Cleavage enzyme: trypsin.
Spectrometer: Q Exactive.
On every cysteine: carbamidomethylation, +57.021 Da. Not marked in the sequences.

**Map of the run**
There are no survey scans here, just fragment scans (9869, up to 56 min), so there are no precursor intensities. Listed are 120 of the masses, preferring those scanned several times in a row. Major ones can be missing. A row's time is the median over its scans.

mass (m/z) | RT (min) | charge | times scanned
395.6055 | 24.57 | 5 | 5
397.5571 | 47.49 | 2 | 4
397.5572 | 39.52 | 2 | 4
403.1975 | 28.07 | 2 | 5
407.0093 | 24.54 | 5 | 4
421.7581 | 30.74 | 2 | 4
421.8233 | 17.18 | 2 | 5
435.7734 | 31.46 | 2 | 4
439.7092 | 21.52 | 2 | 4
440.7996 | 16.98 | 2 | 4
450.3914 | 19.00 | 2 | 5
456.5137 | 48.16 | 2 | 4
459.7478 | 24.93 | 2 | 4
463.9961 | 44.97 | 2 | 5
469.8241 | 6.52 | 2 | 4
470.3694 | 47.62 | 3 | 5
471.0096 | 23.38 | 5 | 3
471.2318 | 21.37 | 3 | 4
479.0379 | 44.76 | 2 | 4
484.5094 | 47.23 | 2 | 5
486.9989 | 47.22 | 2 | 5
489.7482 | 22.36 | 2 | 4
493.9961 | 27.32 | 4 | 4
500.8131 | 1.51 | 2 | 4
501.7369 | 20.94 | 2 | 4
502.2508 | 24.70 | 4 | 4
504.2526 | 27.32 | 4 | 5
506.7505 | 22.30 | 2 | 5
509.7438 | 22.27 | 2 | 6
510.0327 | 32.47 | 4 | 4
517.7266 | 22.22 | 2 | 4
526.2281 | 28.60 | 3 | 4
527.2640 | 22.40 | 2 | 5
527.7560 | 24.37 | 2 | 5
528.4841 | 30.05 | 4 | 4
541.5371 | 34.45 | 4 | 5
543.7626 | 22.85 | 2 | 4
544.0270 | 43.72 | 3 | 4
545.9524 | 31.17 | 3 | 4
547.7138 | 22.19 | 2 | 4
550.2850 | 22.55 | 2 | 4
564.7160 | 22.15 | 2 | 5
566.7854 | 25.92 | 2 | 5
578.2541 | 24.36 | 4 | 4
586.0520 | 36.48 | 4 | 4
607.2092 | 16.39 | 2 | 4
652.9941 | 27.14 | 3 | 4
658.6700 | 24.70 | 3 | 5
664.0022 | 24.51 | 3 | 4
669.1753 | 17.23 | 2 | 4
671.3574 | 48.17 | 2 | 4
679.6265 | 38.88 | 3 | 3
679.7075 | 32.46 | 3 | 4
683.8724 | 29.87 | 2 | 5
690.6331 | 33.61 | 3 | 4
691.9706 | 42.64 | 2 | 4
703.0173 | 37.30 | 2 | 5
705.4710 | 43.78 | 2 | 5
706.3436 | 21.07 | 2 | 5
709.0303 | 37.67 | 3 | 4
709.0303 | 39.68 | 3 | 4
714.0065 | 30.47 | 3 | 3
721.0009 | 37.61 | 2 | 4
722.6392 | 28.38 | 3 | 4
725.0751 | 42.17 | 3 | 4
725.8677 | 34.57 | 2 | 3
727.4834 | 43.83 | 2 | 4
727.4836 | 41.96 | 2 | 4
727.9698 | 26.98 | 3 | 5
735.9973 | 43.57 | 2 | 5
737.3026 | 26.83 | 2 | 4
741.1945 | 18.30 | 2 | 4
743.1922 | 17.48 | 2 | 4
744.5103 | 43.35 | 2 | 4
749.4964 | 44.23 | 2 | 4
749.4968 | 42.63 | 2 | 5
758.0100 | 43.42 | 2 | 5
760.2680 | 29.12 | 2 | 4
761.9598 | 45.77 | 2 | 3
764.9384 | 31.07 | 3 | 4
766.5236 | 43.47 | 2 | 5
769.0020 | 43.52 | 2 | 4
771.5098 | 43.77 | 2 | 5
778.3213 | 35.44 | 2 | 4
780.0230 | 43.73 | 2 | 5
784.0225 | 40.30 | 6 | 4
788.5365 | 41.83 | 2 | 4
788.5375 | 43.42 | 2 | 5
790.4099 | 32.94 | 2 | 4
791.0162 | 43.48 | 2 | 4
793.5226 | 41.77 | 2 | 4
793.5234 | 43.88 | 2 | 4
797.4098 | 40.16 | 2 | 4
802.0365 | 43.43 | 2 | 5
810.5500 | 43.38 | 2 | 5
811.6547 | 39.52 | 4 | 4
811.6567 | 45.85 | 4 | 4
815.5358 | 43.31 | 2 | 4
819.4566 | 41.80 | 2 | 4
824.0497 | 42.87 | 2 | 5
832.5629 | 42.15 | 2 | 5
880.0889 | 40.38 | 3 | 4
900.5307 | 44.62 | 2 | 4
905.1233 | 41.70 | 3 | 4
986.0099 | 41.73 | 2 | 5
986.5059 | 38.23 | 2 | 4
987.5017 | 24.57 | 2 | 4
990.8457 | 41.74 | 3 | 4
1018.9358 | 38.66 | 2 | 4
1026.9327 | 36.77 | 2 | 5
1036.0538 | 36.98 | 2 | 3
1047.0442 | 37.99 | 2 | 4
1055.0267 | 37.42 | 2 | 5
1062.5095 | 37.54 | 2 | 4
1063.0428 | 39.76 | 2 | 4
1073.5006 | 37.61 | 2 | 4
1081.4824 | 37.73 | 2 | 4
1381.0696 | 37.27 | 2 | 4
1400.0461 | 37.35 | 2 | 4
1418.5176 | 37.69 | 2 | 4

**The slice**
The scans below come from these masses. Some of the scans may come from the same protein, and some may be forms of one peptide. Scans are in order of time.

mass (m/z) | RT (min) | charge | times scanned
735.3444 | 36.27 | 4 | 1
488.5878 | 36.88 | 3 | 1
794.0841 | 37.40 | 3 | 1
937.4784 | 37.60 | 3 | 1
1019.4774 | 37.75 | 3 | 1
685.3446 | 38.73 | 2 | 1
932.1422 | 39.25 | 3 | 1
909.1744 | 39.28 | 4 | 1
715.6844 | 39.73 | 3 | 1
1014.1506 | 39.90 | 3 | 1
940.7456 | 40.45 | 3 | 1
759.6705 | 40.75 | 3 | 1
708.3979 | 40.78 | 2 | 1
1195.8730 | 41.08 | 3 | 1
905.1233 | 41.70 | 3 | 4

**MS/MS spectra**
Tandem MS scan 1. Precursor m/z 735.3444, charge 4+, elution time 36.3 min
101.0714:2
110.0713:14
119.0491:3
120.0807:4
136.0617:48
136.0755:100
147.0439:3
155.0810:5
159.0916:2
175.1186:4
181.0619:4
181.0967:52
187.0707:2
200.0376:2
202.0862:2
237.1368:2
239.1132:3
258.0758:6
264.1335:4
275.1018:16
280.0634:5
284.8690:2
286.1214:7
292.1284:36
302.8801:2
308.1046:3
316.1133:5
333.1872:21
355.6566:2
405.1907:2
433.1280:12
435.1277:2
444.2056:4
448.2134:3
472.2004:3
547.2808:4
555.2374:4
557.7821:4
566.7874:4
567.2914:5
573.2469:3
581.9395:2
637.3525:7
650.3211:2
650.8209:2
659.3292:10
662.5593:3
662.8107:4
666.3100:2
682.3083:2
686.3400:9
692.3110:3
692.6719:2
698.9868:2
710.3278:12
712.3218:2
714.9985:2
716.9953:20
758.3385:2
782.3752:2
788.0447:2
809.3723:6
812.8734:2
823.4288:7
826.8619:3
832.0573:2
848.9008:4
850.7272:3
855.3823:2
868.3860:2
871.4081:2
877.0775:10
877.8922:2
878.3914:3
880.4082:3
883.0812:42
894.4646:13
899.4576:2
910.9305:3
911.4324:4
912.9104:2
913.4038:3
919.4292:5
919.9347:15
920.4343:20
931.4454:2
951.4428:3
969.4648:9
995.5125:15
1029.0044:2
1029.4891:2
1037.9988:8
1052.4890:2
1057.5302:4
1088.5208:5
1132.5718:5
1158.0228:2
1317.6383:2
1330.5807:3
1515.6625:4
Candidates, best first:
  YQPGMWTHVAATYDGQHTALYVDGTR (confidence 0.99)
Peak assignments: 101.0714 Imm-Q, 110.0713 Imm-H, 136.0755 Imm-Y, 155.0810 int(PG), 159.0916 Imm-W, 175.1186 y1, 239.1132 int(TH), 264.1335 a2, 275.1018 b2-NH3, 286.1214 int(PGM), 292.1284 b2, 333.1872 y3, 448.2134 y4, 472.2004 int(PGMW), 547.2808 y5, 557.7821 y10-H2O²⁺, 566.7874 y10²⁺, 567.2914 y10²⁺ isotope, 573.2469 int(PGMWT), 650.3211 y12-H2O²⁺, 650.8209 y12-NH3²⁺, 659.3292 y12²⁺, 662.5593 y24⁴⁺, 662.8107 y24⁴⁺ isotope, 682.3083 b18³⁺, 788.0447 y21³⁺, 823.4288 y7, 848.9008 y15²⁺, 850.7272 y23³⁺, 883.0812 y24³⁺, 894.4646 y8, 910.9305 y17-H2O²⁺, 911.4324 y17-H2O²⁺ isotope, 919.9347 y17²⁺, 920.4343 y17²⁺ isotope, 969.4648 y18²⁺, 995.5125 y9, 1029.4891 y19-NH3²⁺, 1037.9988 y19²⁺, 1088.5208 y20²⁺, 1132.5718 y10

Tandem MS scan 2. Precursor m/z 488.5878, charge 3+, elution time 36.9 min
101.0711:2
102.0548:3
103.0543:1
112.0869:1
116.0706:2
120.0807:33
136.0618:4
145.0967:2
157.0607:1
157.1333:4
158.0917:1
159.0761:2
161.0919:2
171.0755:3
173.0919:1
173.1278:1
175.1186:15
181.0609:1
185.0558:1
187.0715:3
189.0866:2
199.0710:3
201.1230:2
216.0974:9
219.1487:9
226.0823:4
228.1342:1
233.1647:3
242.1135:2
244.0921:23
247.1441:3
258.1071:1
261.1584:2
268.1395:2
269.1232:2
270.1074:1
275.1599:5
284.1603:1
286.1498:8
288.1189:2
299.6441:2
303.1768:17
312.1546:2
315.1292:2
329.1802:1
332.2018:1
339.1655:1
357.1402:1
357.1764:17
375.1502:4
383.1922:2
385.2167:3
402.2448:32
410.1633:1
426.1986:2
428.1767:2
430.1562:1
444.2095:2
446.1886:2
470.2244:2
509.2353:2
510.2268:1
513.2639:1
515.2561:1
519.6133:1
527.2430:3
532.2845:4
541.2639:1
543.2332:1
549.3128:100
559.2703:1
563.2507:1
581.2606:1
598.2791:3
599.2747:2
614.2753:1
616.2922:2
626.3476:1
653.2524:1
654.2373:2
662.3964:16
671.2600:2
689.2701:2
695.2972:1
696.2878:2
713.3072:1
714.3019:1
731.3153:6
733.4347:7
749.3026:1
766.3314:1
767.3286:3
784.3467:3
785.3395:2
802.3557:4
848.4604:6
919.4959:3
Candidates, best first:
  NEISTADAIFVQR (confidence 0.99)
Peak assignments: 101.0711 Imm-Q, 102.0548 Imm-E, 112.0869 Imm-R-NH3, 120.0807 Imm-F, 145.0967 int(TA-CO), 158.0917 y1-NH3, 159.0761 int(AD-CO), 161.0919 int(ST-CO), 171.0755 int(ST-H2O), 173.0919 int(TA), 173.1278 int(IS-CO), 175.1186 y1, 187.0715 int(AD), 189.0866 int(ST), 201.1230 int(IS), 216.0974 a2, 219.1487 int(FV-CO), 226.0823 b2-H2O, 228.1342 int(VQ), 233.1647 int(IF-CO), 244.0921 b2, 247.1441 int(FV), 258.1071 int(ADA), 261.1584 int(IF), 270.1074 int(TAD-H2O), 275.1599 y4²⁺, 286.1498 y2-NH3, 288.1189 int(TAD), 303.1768 y2, 329.1802 a3, 339.1655 b3-H2O, 357.1764 b3, 375.1502 int(STAD), 385.2167 y3-NH3, 402.2448 y3, 426.1986 b4-H2O, 444.2095 b4, 527.2430 b5-H2O, 532.2845 y4-NH3, 549.3128 y4, 598.2791 b6-H2O, 616.2922 b6, 662.3964 y5, 713.3072 b7-H2O, 731.3153 b7, 733.4347 y6, 784.3467 b8-H2O, 802.3557 b8, 848.4604 y7, 919.4959 y8

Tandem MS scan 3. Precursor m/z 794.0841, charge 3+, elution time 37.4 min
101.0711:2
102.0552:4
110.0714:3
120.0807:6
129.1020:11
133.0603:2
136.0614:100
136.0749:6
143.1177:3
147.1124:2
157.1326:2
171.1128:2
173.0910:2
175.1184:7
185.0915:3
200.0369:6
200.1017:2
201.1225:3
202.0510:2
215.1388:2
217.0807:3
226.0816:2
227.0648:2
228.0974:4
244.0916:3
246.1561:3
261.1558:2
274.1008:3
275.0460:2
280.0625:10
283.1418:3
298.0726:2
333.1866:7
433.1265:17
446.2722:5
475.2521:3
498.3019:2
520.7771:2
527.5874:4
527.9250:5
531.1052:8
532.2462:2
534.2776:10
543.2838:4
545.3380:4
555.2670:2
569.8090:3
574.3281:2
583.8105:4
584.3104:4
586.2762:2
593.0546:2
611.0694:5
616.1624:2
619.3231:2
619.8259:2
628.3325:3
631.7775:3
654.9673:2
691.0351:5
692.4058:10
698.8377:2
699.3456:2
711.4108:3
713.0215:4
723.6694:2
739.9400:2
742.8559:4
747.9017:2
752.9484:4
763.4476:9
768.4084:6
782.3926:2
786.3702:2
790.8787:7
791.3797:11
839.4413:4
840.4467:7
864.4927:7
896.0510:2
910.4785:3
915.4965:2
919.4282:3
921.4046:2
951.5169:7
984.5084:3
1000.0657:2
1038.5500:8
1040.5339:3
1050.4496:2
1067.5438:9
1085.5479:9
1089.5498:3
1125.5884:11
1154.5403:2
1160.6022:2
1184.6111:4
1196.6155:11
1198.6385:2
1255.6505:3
Candidates, best first:
  VRIEVNESGTVASSSTAFVISAR (confidence 0.99)
Peak assignments: 102.0552 Imm-E, 120.0807 b2-NH3²⁺, 175.1184 y1, 246.1561 y2, 274.1008 int(ESG), 333.1866 y3, 446.2722 y4, 498.3019 b4, 534.2776 b10-H2O²⁺, 543.2838 b10²⁺, 545.3380 y5, 583.8105 b11-H2O²⁺, 584.3104 b11-NH3²⁺, 619.3231 b12-H2O²⁺, 619.8259 b12-NH3²⁺, 628.3325 b12²⁺, 692.4058 y6, 711.4108 b6, 763.4476 y7, 840.4467 b7, 864.4927 y8, 951.5169 y9, 984.5084 b9, 1038.5500 y10, 1067.5438 b10-H2O, 1085.5479 b10, 1125.5884 y11, 1184.6111 b11, 1196.6155 y12, 1255.6505 b12

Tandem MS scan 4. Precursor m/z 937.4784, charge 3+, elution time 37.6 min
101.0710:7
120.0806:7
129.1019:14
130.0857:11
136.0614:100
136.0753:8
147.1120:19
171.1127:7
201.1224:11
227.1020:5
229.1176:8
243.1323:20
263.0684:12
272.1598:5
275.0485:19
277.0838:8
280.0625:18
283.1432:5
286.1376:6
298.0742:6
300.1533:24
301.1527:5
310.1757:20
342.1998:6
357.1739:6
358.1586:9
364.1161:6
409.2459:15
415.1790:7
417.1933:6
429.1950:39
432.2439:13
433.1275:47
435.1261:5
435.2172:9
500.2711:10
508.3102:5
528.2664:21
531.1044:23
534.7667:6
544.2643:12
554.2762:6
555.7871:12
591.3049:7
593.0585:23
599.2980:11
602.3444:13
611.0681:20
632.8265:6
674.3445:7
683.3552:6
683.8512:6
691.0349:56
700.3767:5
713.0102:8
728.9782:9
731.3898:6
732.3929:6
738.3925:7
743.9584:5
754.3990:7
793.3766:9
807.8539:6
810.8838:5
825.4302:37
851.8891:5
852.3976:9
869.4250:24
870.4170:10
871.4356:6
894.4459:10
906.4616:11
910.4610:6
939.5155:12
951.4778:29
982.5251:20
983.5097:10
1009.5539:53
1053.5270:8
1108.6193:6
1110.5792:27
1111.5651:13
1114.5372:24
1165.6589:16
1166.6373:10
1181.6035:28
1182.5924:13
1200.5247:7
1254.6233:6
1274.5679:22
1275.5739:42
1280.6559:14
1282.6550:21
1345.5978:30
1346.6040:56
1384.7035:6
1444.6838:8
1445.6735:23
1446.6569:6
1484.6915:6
Candidates, best first:
  ICNRPIDIQATTM(ox)DGVALSTEVVYK (confidence 0.90)
Peak assignments: 101.0710 Imm-Q, 129.1019 y1-H2O, 130.0857 y1-NH3, 136.0753 Imm-Y, 147.1120 y1, 272.1598 int(ALS), 310.1757 y2, 342.1998 int(IDI), 357.1739 int(DIQ), 364.1161 int(TM(ox)D), 409.2459 y3, 417.1933 int(STEV), 435.2172 b7²⁺, 508.3102 y4, 544.2643 b4, 555.7871 b9²⁺, 591.3049 b10²⁺, 632.8265 b11-H2O²⁺, 683.3552 b12-H2O²⁺, 683.8512 b12-H2O²⁺ isotope, 738.3925 y6, 754.3990 b6, 825.4302 y7, 851.8891 b15²⁺, 852.3976 b7-NH3, 869.4250 b7, 1009.5539 y9, 1108.6193 y10, 1110.5792 b9, 1181.6035 b10, 1280.6559 y12, 1282.6550 b11

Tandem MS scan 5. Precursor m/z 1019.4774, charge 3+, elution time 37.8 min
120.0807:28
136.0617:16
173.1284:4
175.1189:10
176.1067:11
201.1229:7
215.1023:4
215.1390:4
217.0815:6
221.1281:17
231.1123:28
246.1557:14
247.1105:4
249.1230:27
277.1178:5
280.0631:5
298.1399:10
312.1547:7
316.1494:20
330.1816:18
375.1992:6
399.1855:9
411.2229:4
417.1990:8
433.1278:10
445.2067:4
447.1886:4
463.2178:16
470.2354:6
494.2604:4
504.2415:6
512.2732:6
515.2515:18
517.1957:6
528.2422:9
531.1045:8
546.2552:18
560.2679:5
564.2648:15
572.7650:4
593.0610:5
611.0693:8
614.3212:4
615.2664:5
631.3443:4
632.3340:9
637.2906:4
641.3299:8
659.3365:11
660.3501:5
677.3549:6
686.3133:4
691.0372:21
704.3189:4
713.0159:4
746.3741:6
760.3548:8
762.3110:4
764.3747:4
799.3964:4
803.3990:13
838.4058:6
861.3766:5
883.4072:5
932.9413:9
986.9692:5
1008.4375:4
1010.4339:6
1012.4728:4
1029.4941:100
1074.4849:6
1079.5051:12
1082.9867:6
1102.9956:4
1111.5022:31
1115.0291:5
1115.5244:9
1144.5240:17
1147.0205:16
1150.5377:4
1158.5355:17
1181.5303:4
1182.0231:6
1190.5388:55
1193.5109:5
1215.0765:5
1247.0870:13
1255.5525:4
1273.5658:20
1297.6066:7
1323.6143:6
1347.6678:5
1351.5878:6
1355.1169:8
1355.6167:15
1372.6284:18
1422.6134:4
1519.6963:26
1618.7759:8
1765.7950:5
Candidates, best first:
  FTVDTISAGQGDVM(ox)VFVEDPEGNKEEAR (confidence 0.99)
Peak assignments: 120.0807 Imm-F, 173.1284 int(TV-CO), 175.1189 y1, 201.1229 int(TV), 215.1023 int(VD), 215.1390 int(TI), 217.0815 int(DT), 221.1281 a2, 231.1123 b2-H2O, 246.1557 y2, 247.1105 int(VM(ox)), 249.1230 b2, 298.1399 int(TVD-H2O), 316.1494 int(TVD), 330.1816 b3-H2O, 375.1992 y3, 417.1990 int(TVDT), 445.2067 b4-H2O, 463.2178 b4, 504.2415 y4, 515.2515 y9²⁺, 546.2552 b5-H2O, 564.2648 b5, 572.7650 y10²⁺, 614.3212 y5-H2O, 632.3340 y5, 637.2906 y11²⁺, 659.3365 b6-H2O, 677.3549 b6, 746.3741 y6, 760.3548 y13²⁺, 764.3747 b7, 803.3990 y7, 883.4072 y15²⁺, 932.9413 y16²⁺, 1012.4728 y9-NH3, 1029.4941 y9, 1074.4849 y19-NH3²⁺, 1079.5051 y20-CH4SO²⁺, 1082.9867 y19²⁺, 1102.9956 y20-NH3²⁺, 1111.5022 y20²⁺, 1115.0291 y21-CH4SO²⁺, 1115.5244 y21-CH4SO²⁺ isotope, 1144.5240 y10, 1147.0205 y21²⁺, 1158.5355 y22-CH4SO²⁺, 1181.5303 y22-H2O²⁺, 1182.0231 y22-NH3²⁺, 1190.5388 y22²⁺, 1215.0765 y23-CH4SO²⁺, 1247.0870 y23²⁺, 1255.5525 y11-H2O, 1273.5658 y11, 1297.6066 y24²⁺, 1355.1169 y25²⁺, 1355.6167 y12-NH3, 1372.6284 y12, 1519.6963 y13, 1618.7759 y14, 1765.7950 y15

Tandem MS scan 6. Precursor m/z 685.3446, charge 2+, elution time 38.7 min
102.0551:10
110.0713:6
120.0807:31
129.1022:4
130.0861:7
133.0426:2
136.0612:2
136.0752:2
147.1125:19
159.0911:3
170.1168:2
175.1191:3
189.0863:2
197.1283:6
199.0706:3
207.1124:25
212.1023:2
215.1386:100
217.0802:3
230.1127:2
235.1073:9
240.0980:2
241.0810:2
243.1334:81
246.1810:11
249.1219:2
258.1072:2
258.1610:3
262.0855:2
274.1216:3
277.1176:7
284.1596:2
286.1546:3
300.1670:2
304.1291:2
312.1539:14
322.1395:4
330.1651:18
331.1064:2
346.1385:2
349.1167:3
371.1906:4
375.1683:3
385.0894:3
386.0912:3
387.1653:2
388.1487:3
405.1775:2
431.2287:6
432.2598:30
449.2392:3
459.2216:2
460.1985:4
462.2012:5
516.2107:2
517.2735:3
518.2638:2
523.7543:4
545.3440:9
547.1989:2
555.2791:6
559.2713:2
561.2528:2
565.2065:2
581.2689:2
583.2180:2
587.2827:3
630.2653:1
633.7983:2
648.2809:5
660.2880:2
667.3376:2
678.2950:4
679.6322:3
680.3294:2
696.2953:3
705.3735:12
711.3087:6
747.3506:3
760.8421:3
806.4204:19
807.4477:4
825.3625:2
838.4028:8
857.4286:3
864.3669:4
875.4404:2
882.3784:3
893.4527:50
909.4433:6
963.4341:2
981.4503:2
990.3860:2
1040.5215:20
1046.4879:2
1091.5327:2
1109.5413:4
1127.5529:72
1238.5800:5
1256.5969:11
Candidates, best first:
  LESFSTCIWVK (confidence 0.99)
Peak assignments: 102.0551 Imm-E, 120.0807 Imm-F, 129.1022 y1-H2O, 130.0861 y1-NH3, 133.0426 Imm-C(cam), 147.1125 y1, 159.0911 Imm-W, 189.0863 int(ST), 199.0706 int(ES-H2O), 207.1124 int(SF-CO), 215.1386 a2, 217.0802 int(ES), 235.1073 int(SF), 243.1334 b2, 246.1810 y2, 258.1610 int(WV-CO), 262.0855 int(TC), 274.1216 int(CI), 286.1546 int(WV), 304.1291 int(SFS-H2O), 312.1539 b3-H2O, 322.1395 int(SFS), 330.1651 b3, 331.1064 int(STC-H2O), 349.1167 int(STC), 375.1683 int(TCI), 432.2598 y3, 459.2216 b4-H2O, 460.1985 int(CIW), 462.2012 int(STCI), 545.3440 y4, 555.2791 y9-H2O²⁺, 559.2713 int(CIWV), 705.3735 y5, 806.4204 y6, 875.4404 y7-H2O, 893.4527 y7, 1040.5215 y8, 1109.5413 y9-H2O, 1127.5529 y9, 1238.5800 y10-H2O, 1256.5969 y10
Probably co-isolated: QEFEVMEDHAGTYGLGDR [z=3] - 175.1191 y1, 258.1072 b2, 405.1775 b3, 517.2735 y5, 838.4028 y8, 909.4433 y9

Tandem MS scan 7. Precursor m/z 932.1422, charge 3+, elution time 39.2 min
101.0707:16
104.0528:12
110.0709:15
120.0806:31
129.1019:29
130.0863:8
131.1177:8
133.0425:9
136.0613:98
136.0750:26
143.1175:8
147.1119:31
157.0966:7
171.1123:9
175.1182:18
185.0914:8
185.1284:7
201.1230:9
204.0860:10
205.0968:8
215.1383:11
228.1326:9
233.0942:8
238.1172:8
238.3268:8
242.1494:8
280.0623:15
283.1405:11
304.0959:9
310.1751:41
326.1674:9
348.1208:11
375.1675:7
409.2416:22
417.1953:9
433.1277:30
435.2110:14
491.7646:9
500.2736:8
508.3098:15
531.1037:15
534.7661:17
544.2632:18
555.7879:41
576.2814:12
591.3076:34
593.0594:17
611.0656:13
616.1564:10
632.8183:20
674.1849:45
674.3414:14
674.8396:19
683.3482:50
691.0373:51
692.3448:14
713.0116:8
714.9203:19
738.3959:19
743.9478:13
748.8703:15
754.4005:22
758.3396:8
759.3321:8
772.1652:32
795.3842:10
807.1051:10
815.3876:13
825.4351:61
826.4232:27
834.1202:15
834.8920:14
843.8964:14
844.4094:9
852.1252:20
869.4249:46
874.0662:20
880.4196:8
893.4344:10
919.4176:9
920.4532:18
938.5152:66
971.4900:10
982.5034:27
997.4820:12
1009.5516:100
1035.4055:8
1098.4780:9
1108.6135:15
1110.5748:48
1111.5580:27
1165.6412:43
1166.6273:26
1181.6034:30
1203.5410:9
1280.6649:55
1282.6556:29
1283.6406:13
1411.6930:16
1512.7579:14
Compared with scan 4, the neutral mass is about 16.01 Da lighter. The peaks in common include that scan's y2, y3, y4, y6, y7, y9, y10 and y12. Shifted by that mass, divided by the ion's charge: scan 4's b15²⁺ to 843.8964.
Candidates, best first:
  ICNRPIDIQATTMDGVALSTEVVYK (confidence 0.99)
Peak assignments: 101.0707 Imm-Q, 104.0528 Imm-M, 129.1019 y1-H2O, 130.0863 y1-NH3, 133.0425 Imm-C(cam), 136.0750 Imm-Y, 143.1175 int(VA-CO), 147.1119 y1, 157.0966 int(GV), 171.1123 int(VA), 185.1284 int(AL), 201.1230 int(LS), 228.1326 int(GVA), 233.0942 int(TM), 242.1494 int(IQ), 304.0959 int(MDG), 310.1751 y2, 326.1674 int(PID), 348.1208 int(TMD), 409.2416 y3, 417.1953 int(STEV), 435.2110 b7²⁺, 491.7646 b8²⁺, 508.3098 y4, 544.2632 b4, 555.7879 b9²⁺, 591.3076 b10²⁺, 632.8183 b11-H2O²⁺, 683.3482 b12-H2O²⁺, 692.3448 b12²⁺, 738.3959 y6, 748.8703 b13-H2O²⁺, 754.4005 b6, 815.3876 b14²⁺, 825.4351 y7, 834.8920 b15-H2O²⁺, 843.8964 b15²⁺, 869.4249 b7, 893.4344 b16²⁺, 938.5152 y8, 982.5034 b8, 1009.5516 y9, 1108.6135 y10, 1110.5748 b9, 1165.6412 y11, 1181.6034 b10, 1280.6649 y12, 1282.6556 b11, 1411.6930 y13, 1512.7579 y14

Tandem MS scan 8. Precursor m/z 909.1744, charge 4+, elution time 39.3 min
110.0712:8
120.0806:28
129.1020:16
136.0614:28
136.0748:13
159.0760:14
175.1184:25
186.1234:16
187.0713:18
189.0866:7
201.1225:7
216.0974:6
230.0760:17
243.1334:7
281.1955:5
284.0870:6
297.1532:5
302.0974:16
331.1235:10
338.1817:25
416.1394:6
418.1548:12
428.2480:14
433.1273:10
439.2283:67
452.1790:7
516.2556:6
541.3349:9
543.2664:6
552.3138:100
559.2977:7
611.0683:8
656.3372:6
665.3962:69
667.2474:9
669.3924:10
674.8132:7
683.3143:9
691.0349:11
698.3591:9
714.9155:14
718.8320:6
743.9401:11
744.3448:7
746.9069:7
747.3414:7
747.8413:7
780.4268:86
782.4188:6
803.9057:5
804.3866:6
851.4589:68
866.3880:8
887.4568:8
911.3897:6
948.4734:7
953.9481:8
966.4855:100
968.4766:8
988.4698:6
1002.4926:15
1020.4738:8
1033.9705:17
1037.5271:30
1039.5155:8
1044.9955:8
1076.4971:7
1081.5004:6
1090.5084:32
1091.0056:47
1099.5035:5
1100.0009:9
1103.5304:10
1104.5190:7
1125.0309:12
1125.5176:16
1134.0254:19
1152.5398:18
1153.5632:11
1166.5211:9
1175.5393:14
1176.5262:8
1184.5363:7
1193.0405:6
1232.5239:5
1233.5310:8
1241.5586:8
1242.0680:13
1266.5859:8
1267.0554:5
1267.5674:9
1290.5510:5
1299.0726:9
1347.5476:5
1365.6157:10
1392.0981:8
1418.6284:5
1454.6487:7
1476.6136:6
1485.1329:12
Candidates, best first:
  GKLELQM(ox)ADTFDAGLYHCISTNDADADILTYR (confidence 0.99)
Peak assignments: 110.0712 Imm-H, 120.0806 Imm-F, 136.0748 Imm-Y, 159.0760 int(AD-CO), 175.1184 y1, 186.1234 b2, 187.0713 int(AD), 189.0866 int(ST), 201.1225 int(IS), 216.0974 int(TN), 230.0760 int(ND), 243.1334 int(LE), 281.1955 b3-H2O, 302.0974 int(DAD), 331.1235 int(TND), 338.1817 y2, 416.1394 int(NDAD), 418.1548 int(STND), 428.2480 b4, 439.2283 y3, 541.3349 b5, 543.2664 b10-H2O²⁺, 552.3138 y4, 665.3962 y5, 669.3924 b6, 674.8132 b12-NH3²⁺, 683.3143 b12²⁺, 718.8320 b13²⁺, 747.3414 b14²⁺, 747.8413 b14²⁺ isotope, 780.4268 y6, 803.9057 b15²⁺, 851.4589 y7, 866.3880 b23³⁺, 887.4568 b8, 948.4734 y8-H2O, 953.9481 b17²⁺, 966.4855 y8, 1002.4926 b9, 1020.4738 y9-NH3, 1033.9705 b18²⁺, 1037.5271 y9, 1081.5004 b19-H2O²⁺, 1090.5084 b19²⁺, 1091.0056 y19-NH3²⁺, 1099.5035 y19²⁺, 1100.0009 y19²⁺ isotope, 1103.5304 b10, 1125.0309 b20-H2O²⁺, 1125.5176 b20-NH3²⁺, 1134.0254 b20²⁺, 1152.5398 y10, 1175.5393 b21-H2O²⁺, 1184.5363 b21²⁺, 1241.5586 b22²⁺, 1242.0680 b22²⁺ isotope, 1266.5859 y11, 1290.5510 b23-NH3²⁺, 1299.0726 b23²⁺, 1365.6157 b12, 1392.0981 b25²⁺, 1418.6284 b26-H2O²⁺, 1454.6487 y13, 1476.6136 b27-NH3²⁺, 1485.1329 b27²⁺

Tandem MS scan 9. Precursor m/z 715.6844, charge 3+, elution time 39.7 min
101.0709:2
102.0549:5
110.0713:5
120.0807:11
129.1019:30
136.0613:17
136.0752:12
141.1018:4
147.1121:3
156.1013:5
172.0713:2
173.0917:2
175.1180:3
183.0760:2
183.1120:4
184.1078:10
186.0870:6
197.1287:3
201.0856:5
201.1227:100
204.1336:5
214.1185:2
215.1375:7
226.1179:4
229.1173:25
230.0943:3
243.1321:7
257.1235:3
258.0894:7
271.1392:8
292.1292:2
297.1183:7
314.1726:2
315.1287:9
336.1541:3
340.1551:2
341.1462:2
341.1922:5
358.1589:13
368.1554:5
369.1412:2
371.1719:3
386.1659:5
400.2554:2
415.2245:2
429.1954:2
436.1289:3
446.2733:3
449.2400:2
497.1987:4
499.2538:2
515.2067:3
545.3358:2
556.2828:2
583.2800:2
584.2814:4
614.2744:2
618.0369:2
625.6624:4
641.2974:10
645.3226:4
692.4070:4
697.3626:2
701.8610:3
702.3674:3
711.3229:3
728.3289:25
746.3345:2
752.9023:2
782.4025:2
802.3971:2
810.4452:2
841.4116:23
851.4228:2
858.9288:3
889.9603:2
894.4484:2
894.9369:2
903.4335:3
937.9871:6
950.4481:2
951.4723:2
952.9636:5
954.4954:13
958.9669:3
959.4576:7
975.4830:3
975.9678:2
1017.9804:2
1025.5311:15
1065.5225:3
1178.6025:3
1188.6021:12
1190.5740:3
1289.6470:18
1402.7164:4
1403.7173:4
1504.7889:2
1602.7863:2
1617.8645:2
Candidates, best first:
  DIEANAEITYAIISGNEHGK (confidence 0.99)
Peak assignments: 102.0549 Imm-E, 110.0713 Imm-H, 129.1019 y1-H2O, 136.0752 Imm-Y, 147.1121 y1, 172.0713 int(GN), 173.0917 int(EA-CO), 183.0760 int(EA-H2O), 186.0870 int(AN), 197.1287 int(IT-H2O), 201.0856 int(EA), 201.1227 a2, 204.1336 y2, 215.1375 int(IT), 229.1173 b2, 243.1321 int(IE), 257.1235 int(ANA), 297.1183 int(EAN-H2O), 315.1287 int(EAN), 336.1541 int(TYA), 341.1922 y3, 358.1589 b3, 386.1659 int(EANA), 429.1954 b4, 449.2400 int(ITYA), 584.2814 y5, 614.2744 b6, 641.2974 y6, 645.3226 y12²⁺, 701.8610 y13²⁺, 702.3674 y13²⁺ isotope, 728.3289 y7, 841.4116 y8, 858.9288 y16²⁺, 894.4484 y17²⁺, 950.4481 y18-NH3²⁺, 954.4954 y9, 958.9669 y18²⁺, 1025.5311 y10, 1188.6021 y11, 1289.6470 y12, 1402.7164 y13, 1403.7173 y13 isotope

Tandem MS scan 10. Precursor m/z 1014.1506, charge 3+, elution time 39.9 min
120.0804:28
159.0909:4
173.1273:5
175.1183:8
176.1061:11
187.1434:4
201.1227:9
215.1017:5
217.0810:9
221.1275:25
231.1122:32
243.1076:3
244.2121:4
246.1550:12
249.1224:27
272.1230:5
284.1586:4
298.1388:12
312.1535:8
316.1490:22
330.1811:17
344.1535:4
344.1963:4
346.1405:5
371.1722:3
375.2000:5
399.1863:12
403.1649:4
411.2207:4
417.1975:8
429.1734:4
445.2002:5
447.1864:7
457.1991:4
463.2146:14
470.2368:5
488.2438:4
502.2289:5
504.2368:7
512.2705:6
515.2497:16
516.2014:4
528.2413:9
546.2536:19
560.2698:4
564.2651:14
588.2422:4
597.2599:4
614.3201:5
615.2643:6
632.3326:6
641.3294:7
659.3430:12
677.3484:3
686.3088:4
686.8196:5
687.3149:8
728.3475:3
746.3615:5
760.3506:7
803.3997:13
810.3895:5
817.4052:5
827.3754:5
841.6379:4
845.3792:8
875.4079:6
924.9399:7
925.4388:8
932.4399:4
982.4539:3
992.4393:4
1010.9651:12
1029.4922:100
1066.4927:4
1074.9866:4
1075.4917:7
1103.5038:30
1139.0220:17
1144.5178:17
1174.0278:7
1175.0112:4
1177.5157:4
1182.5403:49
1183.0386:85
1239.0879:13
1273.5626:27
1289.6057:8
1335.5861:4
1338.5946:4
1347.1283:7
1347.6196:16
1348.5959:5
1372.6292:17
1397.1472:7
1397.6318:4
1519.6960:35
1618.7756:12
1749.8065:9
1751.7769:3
Against scan 5, this peptide measures about 15.98 Da lighter. Recurring here: scan 5's y9, y9²⁺, y10, y11, y12, y13, y13²⁺ and y14. Moved by the same mass, divided by the ion's charge: that scan's y15 to 1749.8065, y15²⁺ to 875.4079, y16²⁺ to 924.9399, y19²⁺ to 1074.9866, y20²⁺ to 1103.5038.
Candidates, best first:
  FTVDTISAGQGDVMVFVEDPEGNKEEAR (confidence 0.90)
Peak assignments: 120.0804 Imm-F, 173.1273 int(TV-CO), 175.1183 y1, 201.1227 int(TV), 215.1017 int(VD), 217.0810 int(DT), 221.1275 a2, 231.1122 b2-H2O, 243.1076 int(GQG), 246.1550 y2, 249.1224 b2, 272.1230 int(GDV), 298.1388 int(TVD-H2O), 316.1490 int(TVD), 330.1811 b3-H2O, 344.1535 int(SAGQ), 346.1405 int(DVM), 375.2000 y3, 403.1649 int(GDVM), 417.1975 int(TVDT), 463.2146 b4, 504.2368 y4, 515.2497 y9²⁺, 546.2536 b5-H2O, 564.2651 b5, 614.3201 y5-H2O, 632.3326 y5, 659.3430 b6-H2O, 677.3484 b6, 686.8196 y12²⁺, 687.3149 y12²⁺ isotope, 760.3506 y13²⁺, 803.3997 y7, 817.4052 b8-H2O, 875.4079 y15²⁺, 924.9399 y16²⁺, 925.4388 y16²⁺ isotope, 932.4399 y8, 982.4539 y17²⁺, 1010.9651 y18²⁺, 1029.4922 y9, 1074.9866 y19²⁺, 1075.4917 y19²⁺ isotope, 1103.5038 y20²⁺, 1139.0220 y21²⁺, 1144.5178 y10, 1174.0278 y22-NH3²⁺, 1182.5403 y22²⁺, 1183.0386 y22²⁺ isotope, 1239.0879 y23²⁺, 1273.5626 y11, 1289.6057 y24²⁺, 1338.5946 y25-NH3²⁺, 1347.1283 y25²⁺, 1347.6196 y25²⁺ isotope, 1372.6292 y12, 1519.6960 y13, 1618.7756 y14, 1749.8065 y15

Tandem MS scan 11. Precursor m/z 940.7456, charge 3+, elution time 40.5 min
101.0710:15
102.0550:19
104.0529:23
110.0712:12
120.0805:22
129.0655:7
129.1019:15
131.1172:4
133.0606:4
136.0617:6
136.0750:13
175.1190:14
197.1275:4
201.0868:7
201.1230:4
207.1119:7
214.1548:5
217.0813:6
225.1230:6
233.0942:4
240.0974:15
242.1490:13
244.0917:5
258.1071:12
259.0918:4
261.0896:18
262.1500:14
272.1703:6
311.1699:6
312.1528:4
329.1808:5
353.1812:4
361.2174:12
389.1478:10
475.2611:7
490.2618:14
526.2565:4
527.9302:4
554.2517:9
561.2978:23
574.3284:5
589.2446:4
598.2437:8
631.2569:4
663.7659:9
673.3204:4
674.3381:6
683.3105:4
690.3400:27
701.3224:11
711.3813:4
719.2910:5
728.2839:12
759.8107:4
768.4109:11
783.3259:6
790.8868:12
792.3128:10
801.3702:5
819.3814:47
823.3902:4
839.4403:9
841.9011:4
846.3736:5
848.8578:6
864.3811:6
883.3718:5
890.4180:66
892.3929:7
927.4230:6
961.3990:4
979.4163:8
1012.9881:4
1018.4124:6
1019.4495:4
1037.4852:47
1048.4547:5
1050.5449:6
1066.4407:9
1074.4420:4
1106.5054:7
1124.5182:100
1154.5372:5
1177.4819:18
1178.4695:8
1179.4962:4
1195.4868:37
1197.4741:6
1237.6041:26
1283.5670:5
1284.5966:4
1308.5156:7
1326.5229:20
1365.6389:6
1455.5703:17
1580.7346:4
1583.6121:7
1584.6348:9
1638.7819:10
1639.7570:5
Candidates, best first:
  ESSLHFYDSEMEQLSFAEEAEVSR (confidence 0.99)
Peak assignments: 101.0710 Imm-Q, 102.0550 a1, 104.0529 Imm-M, 110.0712 Imm-H, 120.0805 Imm-F, 136.0750 Imm-Y, 175.1190 y1, 201.0868 int(AE), 201.1230 int(SL), 214.1548 int(QL-CO), 217.0813 b2, 233.0942 int(EM-CO), 240.0974 int(EQ-H2O), 242.1490 int(QL), 258.1071 int(EQ), 259.0918 int(EE), 261.0896 int(EM), 262.1500 y2, 311.1699 int(QLS-H2O), 329.1808 int(QLS), 361.2174 y3, 389.1478 int(MEQ), 490.2618 y4, 526.2565 a5, 554.2517 b5, 561.2978 y5, 589.2446 b10-H2O²⁺, 598.2437 b10²⁺, 663.7659 b11²⁺, 673.3204 y6-NH3, 683.3105 b6-H2O, 690.3400 y6, 701.3224 b6, 719.2910 b12-H2O²⁺, 728.2839 b12²⁺, 792.3128 b13²⁺, 801.3702 y7-H2O, 819.3814 y7, 846.3736 b7-H2O, 848.8578 b14²⁺, 864.3811 b7, 883.3718 b15-H2O²⁺, 890.4180 y8, 961.3990 b8-H2O, 979.4163 b8, 1037.4852 y9, 1066.4407 b9, 1106.5054 y10-H2O, 1124.5182 y10, 1177.4819 b10-H2O, 1195.4868 b10, 1237.6041 y11, 1308.5156 b11-H2O, 1326.5229 b11, 1455.5703 b12, 1583.6121 b13

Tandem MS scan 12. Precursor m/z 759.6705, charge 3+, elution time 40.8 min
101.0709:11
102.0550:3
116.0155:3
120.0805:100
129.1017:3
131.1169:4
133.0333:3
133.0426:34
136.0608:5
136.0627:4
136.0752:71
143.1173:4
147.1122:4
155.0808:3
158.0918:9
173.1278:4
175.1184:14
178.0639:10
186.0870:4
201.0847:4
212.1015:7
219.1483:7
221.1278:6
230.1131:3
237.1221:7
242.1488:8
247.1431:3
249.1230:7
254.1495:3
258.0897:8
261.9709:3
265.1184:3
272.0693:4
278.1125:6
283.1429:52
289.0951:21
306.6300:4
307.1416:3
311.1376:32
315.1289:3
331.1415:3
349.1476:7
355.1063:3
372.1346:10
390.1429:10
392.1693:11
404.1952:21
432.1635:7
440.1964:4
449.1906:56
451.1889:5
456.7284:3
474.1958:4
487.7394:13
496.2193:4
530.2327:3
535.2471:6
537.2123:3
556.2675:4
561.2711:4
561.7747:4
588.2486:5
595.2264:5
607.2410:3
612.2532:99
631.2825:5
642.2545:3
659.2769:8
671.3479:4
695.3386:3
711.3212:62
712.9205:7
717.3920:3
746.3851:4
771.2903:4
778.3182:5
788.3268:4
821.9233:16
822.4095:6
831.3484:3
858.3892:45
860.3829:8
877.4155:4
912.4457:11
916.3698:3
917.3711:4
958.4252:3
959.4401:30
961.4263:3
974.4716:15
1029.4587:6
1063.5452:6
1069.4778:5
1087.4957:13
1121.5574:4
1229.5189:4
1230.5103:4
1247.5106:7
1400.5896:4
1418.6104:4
Candidates, best first:
  TYSAGCGVCTVFPCLSIPCK (confidence 0.35)
  other (confidence 0.65)
Peak assignments: 120.0805 Imm-F, 129.1017 y1-H2O, 133.0426 Imm-C(cam), 136.0752 Imm-Y, 147.1122 y1, 237.1221 a2, 265.1184 b2, 289.0951 int(AGC), 307.1416 y2, 404.1952 y3, 487.7394 y8²⁺, 561.2711 y9²⁺, 561.7747 y9²⁺ isotope, 717.3920 y6, 778.3182 b8-H2O, 860.3829 y7-NH3, 877.4155 y7, 974.4716 y8, 1121.5574 y9, 1400.5896 b13

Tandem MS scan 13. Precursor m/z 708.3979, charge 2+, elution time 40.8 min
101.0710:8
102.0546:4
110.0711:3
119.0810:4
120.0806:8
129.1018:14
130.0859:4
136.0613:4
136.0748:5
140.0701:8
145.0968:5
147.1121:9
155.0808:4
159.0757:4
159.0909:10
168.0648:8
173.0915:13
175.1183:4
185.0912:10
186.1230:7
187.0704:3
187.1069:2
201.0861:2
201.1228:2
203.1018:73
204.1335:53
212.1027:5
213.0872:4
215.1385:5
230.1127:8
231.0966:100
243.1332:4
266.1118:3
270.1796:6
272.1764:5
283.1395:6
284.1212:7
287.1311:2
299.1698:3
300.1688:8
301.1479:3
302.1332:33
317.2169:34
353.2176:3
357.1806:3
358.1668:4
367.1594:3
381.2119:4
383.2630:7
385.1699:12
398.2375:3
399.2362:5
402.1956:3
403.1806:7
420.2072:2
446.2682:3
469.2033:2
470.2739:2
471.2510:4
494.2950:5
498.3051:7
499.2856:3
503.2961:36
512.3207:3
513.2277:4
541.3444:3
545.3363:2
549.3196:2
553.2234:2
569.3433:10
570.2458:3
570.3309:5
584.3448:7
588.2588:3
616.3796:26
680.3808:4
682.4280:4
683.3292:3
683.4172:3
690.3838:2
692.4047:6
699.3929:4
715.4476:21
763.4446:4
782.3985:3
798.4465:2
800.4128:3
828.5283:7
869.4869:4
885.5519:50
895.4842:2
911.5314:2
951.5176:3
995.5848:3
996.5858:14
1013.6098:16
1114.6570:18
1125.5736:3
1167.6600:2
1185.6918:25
Candidates, best first:
  TEATQGLVLWIGK (confidence 0.99)
Peak assignments: 101.0710 Imm-Q, 102.0546 Imm-E, 129.1018 y1-H2O, 130.0859 y1-NH3, 145.0968 int(AT-CO), 147.1121 y1, 155.0808 int(AT-H2O), 159.0909 Imm-W, 173.0915 int(AT), 186.1230 y2-H2O, 187.1069 y2-NH3, 201.0861 int(EA), 203.1018 a2, 204.1335 y2, 212.1027 int(TQ-H2O), 213.0872 b2-H2O, 230.1127 int(TQ), 231.0966 b2, 270.1796 int(GLV), 272.1764 int(LW-CO), 283.1395 int(ATQ-H2O), 284.1212 b3-H2O, 287.1311 int(TQG), 299.1698 int(QGL), 300.1688 int(LW), 301.1479 int(ATQ), 302.1332 b3, 317.2169 y3, 383.2630 int(GLVL), 385.1699 b4-H2O, 398.2375 int(QGLV), 399.2362 int(VLW), 403.1806 b4, 470.2739 int(LWIG), 503.2961 y4, 512.3207 int(LVLW), 513.2277 b5-H2O, 549.3196 y10-NH3²⁺, 570.2458 b6-H2O, 584.3448 y11-H2O²⁺, 588.2588 b6, 616.3796 y5, 683.3292 b7-H2O, 699.3929 prec-H2O²⁺, 715.4476 y6, 782.3985 b8-H2O, 800.4128 b8, 828.5283 y7, 885.5519 y8, 895.4842 b9-H2O, 996.5858 y9-NH3, 1013.6098 y9, 1114.6570 y10, 1185.6918 y11
Probably co-isolated: IEVNESGTVASSSTAFVISAR [z=3] - 175.1183 y1, 243.1332 b2, 446.2682 y4, 545.3363 y5, 692.4047 y6, 763.4446 y7, 951.5176 y9

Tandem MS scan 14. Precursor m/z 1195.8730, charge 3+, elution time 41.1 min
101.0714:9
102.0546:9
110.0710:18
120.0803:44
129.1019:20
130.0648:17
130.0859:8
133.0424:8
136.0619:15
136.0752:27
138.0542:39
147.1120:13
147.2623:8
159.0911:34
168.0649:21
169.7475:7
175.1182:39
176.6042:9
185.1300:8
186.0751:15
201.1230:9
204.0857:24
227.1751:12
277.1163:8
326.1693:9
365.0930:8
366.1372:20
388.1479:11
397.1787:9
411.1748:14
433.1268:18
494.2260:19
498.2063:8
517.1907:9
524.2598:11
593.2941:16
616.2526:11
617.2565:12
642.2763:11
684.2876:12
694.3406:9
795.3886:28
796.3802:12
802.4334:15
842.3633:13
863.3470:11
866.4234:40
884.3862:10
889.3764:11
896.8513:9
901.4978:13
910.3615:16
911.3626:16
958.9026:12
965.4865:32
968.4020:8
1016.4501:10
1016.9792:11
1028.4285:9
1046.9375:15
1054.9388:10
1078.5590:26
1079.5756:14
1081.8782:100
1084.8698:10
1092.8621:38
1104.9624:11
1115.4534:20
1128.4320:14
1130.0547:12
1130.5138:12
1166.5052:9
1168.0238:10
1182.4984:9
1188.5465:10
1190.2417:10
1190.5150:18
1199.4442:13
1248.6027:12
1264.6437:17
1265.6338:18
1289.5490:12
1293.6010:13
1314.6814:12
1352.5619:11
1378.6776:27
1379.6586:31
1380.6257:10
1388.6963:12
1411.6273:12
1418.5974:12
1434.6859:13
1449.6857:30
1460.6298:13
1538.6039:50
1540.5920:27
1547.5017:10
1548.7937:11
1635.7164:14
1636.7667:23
Candidates, best first:
  WSHLCGTWSSEQGSM(ox)SLWANGELVATTVEM(ox)AK (confidence 0.85)
  other (confidence 0.15)
Peak assignments: 101.0714 Imm-Q, 102.0546 Imm-E, 110.0710 Imm-H, 129.1019 y1-H2O, 130.0859 y1-NH3, 133.0424 Imm-C(cam), 147.1120 y1, 159.0911 Imm-W, 201.1230 y2-NH3, 411.1748 b3, 494.2260 y4, 498.2063 int(SHLC), 524.2598 b4, 593.2941 y5, 684.2876 b5, 694.3406 y6, 795.3886 y7, 842.3633 b7, 866.4234 y8, 901.4978 y9-CH4SO, 910.3615 b16-H2O²⁺, 965.4865 y9, 1028.4285 b8, 1264.6437 y12, 1314.6814 y13-CH4SO, 1378.6776 y13

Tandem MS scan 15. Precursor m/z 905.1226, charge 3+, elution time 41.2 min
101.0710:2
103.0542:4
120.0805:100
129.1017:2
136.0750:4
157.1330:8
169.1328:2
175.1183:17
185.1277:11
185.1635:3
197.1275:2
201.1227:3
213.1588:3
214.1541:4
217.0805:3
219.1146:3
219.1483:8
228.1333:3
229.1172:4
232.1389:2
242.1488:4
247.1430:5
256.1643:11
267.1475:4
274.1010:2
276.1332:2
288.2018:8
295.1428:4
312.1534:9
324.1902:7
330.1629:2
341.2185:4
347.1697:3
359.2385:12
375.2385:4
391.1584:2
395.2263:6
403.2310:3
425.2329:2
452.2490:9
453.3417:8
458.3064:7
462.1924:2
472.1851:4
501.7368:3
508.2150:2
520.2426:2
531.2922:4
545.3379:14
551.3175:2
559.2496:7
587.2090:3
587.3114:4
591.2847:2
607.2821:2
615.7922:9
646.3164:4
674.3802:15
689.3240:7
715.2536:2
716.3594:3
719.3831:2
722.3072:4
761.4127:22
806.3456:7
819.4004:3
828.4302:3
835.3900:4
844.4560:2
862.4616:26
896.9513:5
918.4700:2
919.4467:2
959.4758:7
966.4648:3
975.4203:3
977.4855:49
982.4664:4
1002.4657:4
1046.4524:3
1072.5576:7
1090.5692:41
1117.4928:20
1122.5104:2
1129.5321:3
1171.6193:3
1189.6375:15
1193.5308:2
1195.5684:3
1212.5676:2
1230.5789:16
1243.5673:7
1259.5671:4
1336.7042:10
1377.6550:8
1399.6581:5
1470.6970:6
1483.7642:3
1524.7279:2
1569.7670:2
Candidates, best first:
  AIAFQDCPVDLFFVLDTSESVALR (confidence 0.99)
Peak assignments: 101.0710 Imm-Q, 120.0805 Imm-F, 157.1330 a2, 169.1328 int(PV-CO), 175.1183 y1, 185.1277 b2, 185.1635 int(VL-CO), 197.1275 int(PV), 201.1227 int(DL-CO), 213.1588 int(VL), 217.0805 int(DT), 219.1483 int(FV-CO), 229.1172 int(DL), 247.1430 int(FV), 256.1643 b3, 267.1475 int(FF-CO), 276.1332 int(FQ), 288.2018 y2, 295.1428 int(FF), 312.1534 int(PVD), 330.1629 int(LDT), 347.1697 int(AFQ), 359.2385 y3, 375.2385 a4, 391.1584 int(FQD), 403.2310 b4, 458.3064 y4, 472.1851 int(DCPV), 531.2922 b5, 545.3379 y5, 646.3164 b6, 674.3802 y6, 761.4127 y7, 806.3456 b7, 844.4560 y8-H2O, 862.4616 y8, 959.4758 y9-H2O, 977.4855 y9, 1002.4657 b9, 1072.5576 y10-H2O, 1090.5692 y10, 1117.4928 b10, 1171.6193 y11-H2O, 1189.6375 y11, 1212.5676 b11-H2O, 1230.5789 b11, 1336.7042 y12, 1377.6550 b12, 1483.7642 y13

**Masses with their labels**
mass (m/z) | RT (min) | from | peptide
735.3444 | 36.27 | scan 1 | YQPGMWTHVAATYDGQHTALYVDGTR
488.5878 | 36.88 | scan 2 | NEISTADAIFVQR
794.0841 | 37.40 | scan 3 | VRIEVNESGTVASSSTAFVISAR
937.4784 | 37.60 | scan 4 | ICNRPIDIQATTM(ox)DGVALSTEVVYK
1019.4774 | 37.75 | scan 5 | FTVDTISAGQGDVM(ox)VFVEDPEGNKEEAR
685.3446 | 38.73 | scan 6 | LESFSTCIWVK
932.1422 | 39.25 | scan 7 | ICNRPIDIQATTMDGVALSTEVVYK
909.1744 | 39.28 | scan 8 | GKLELQM(ox)ADTFDAGLYHCISTNDADADILTYR
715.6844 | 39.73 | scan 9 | DIEANAEITYAIISGNEHGK
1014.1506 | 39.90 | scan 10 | FTVDTISAGQGDVMVFVEDPEGNKEEAR
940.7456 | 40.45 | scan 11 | ESSLHFYDSEMEQLSFAEEAEVSR
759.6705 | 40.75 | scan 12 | TYSAGCGVCTVFPCLSIPCK (only a guess)
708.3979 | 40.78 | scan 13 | TEATQGLVLWIGK
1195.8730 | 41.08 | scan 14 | WSHLCGTWSSEQGSM(ox)SLWANGELVATTVEM(ox)AK
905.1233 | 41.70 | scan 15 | AIAFQDCPVDLFFVLDTSESVALR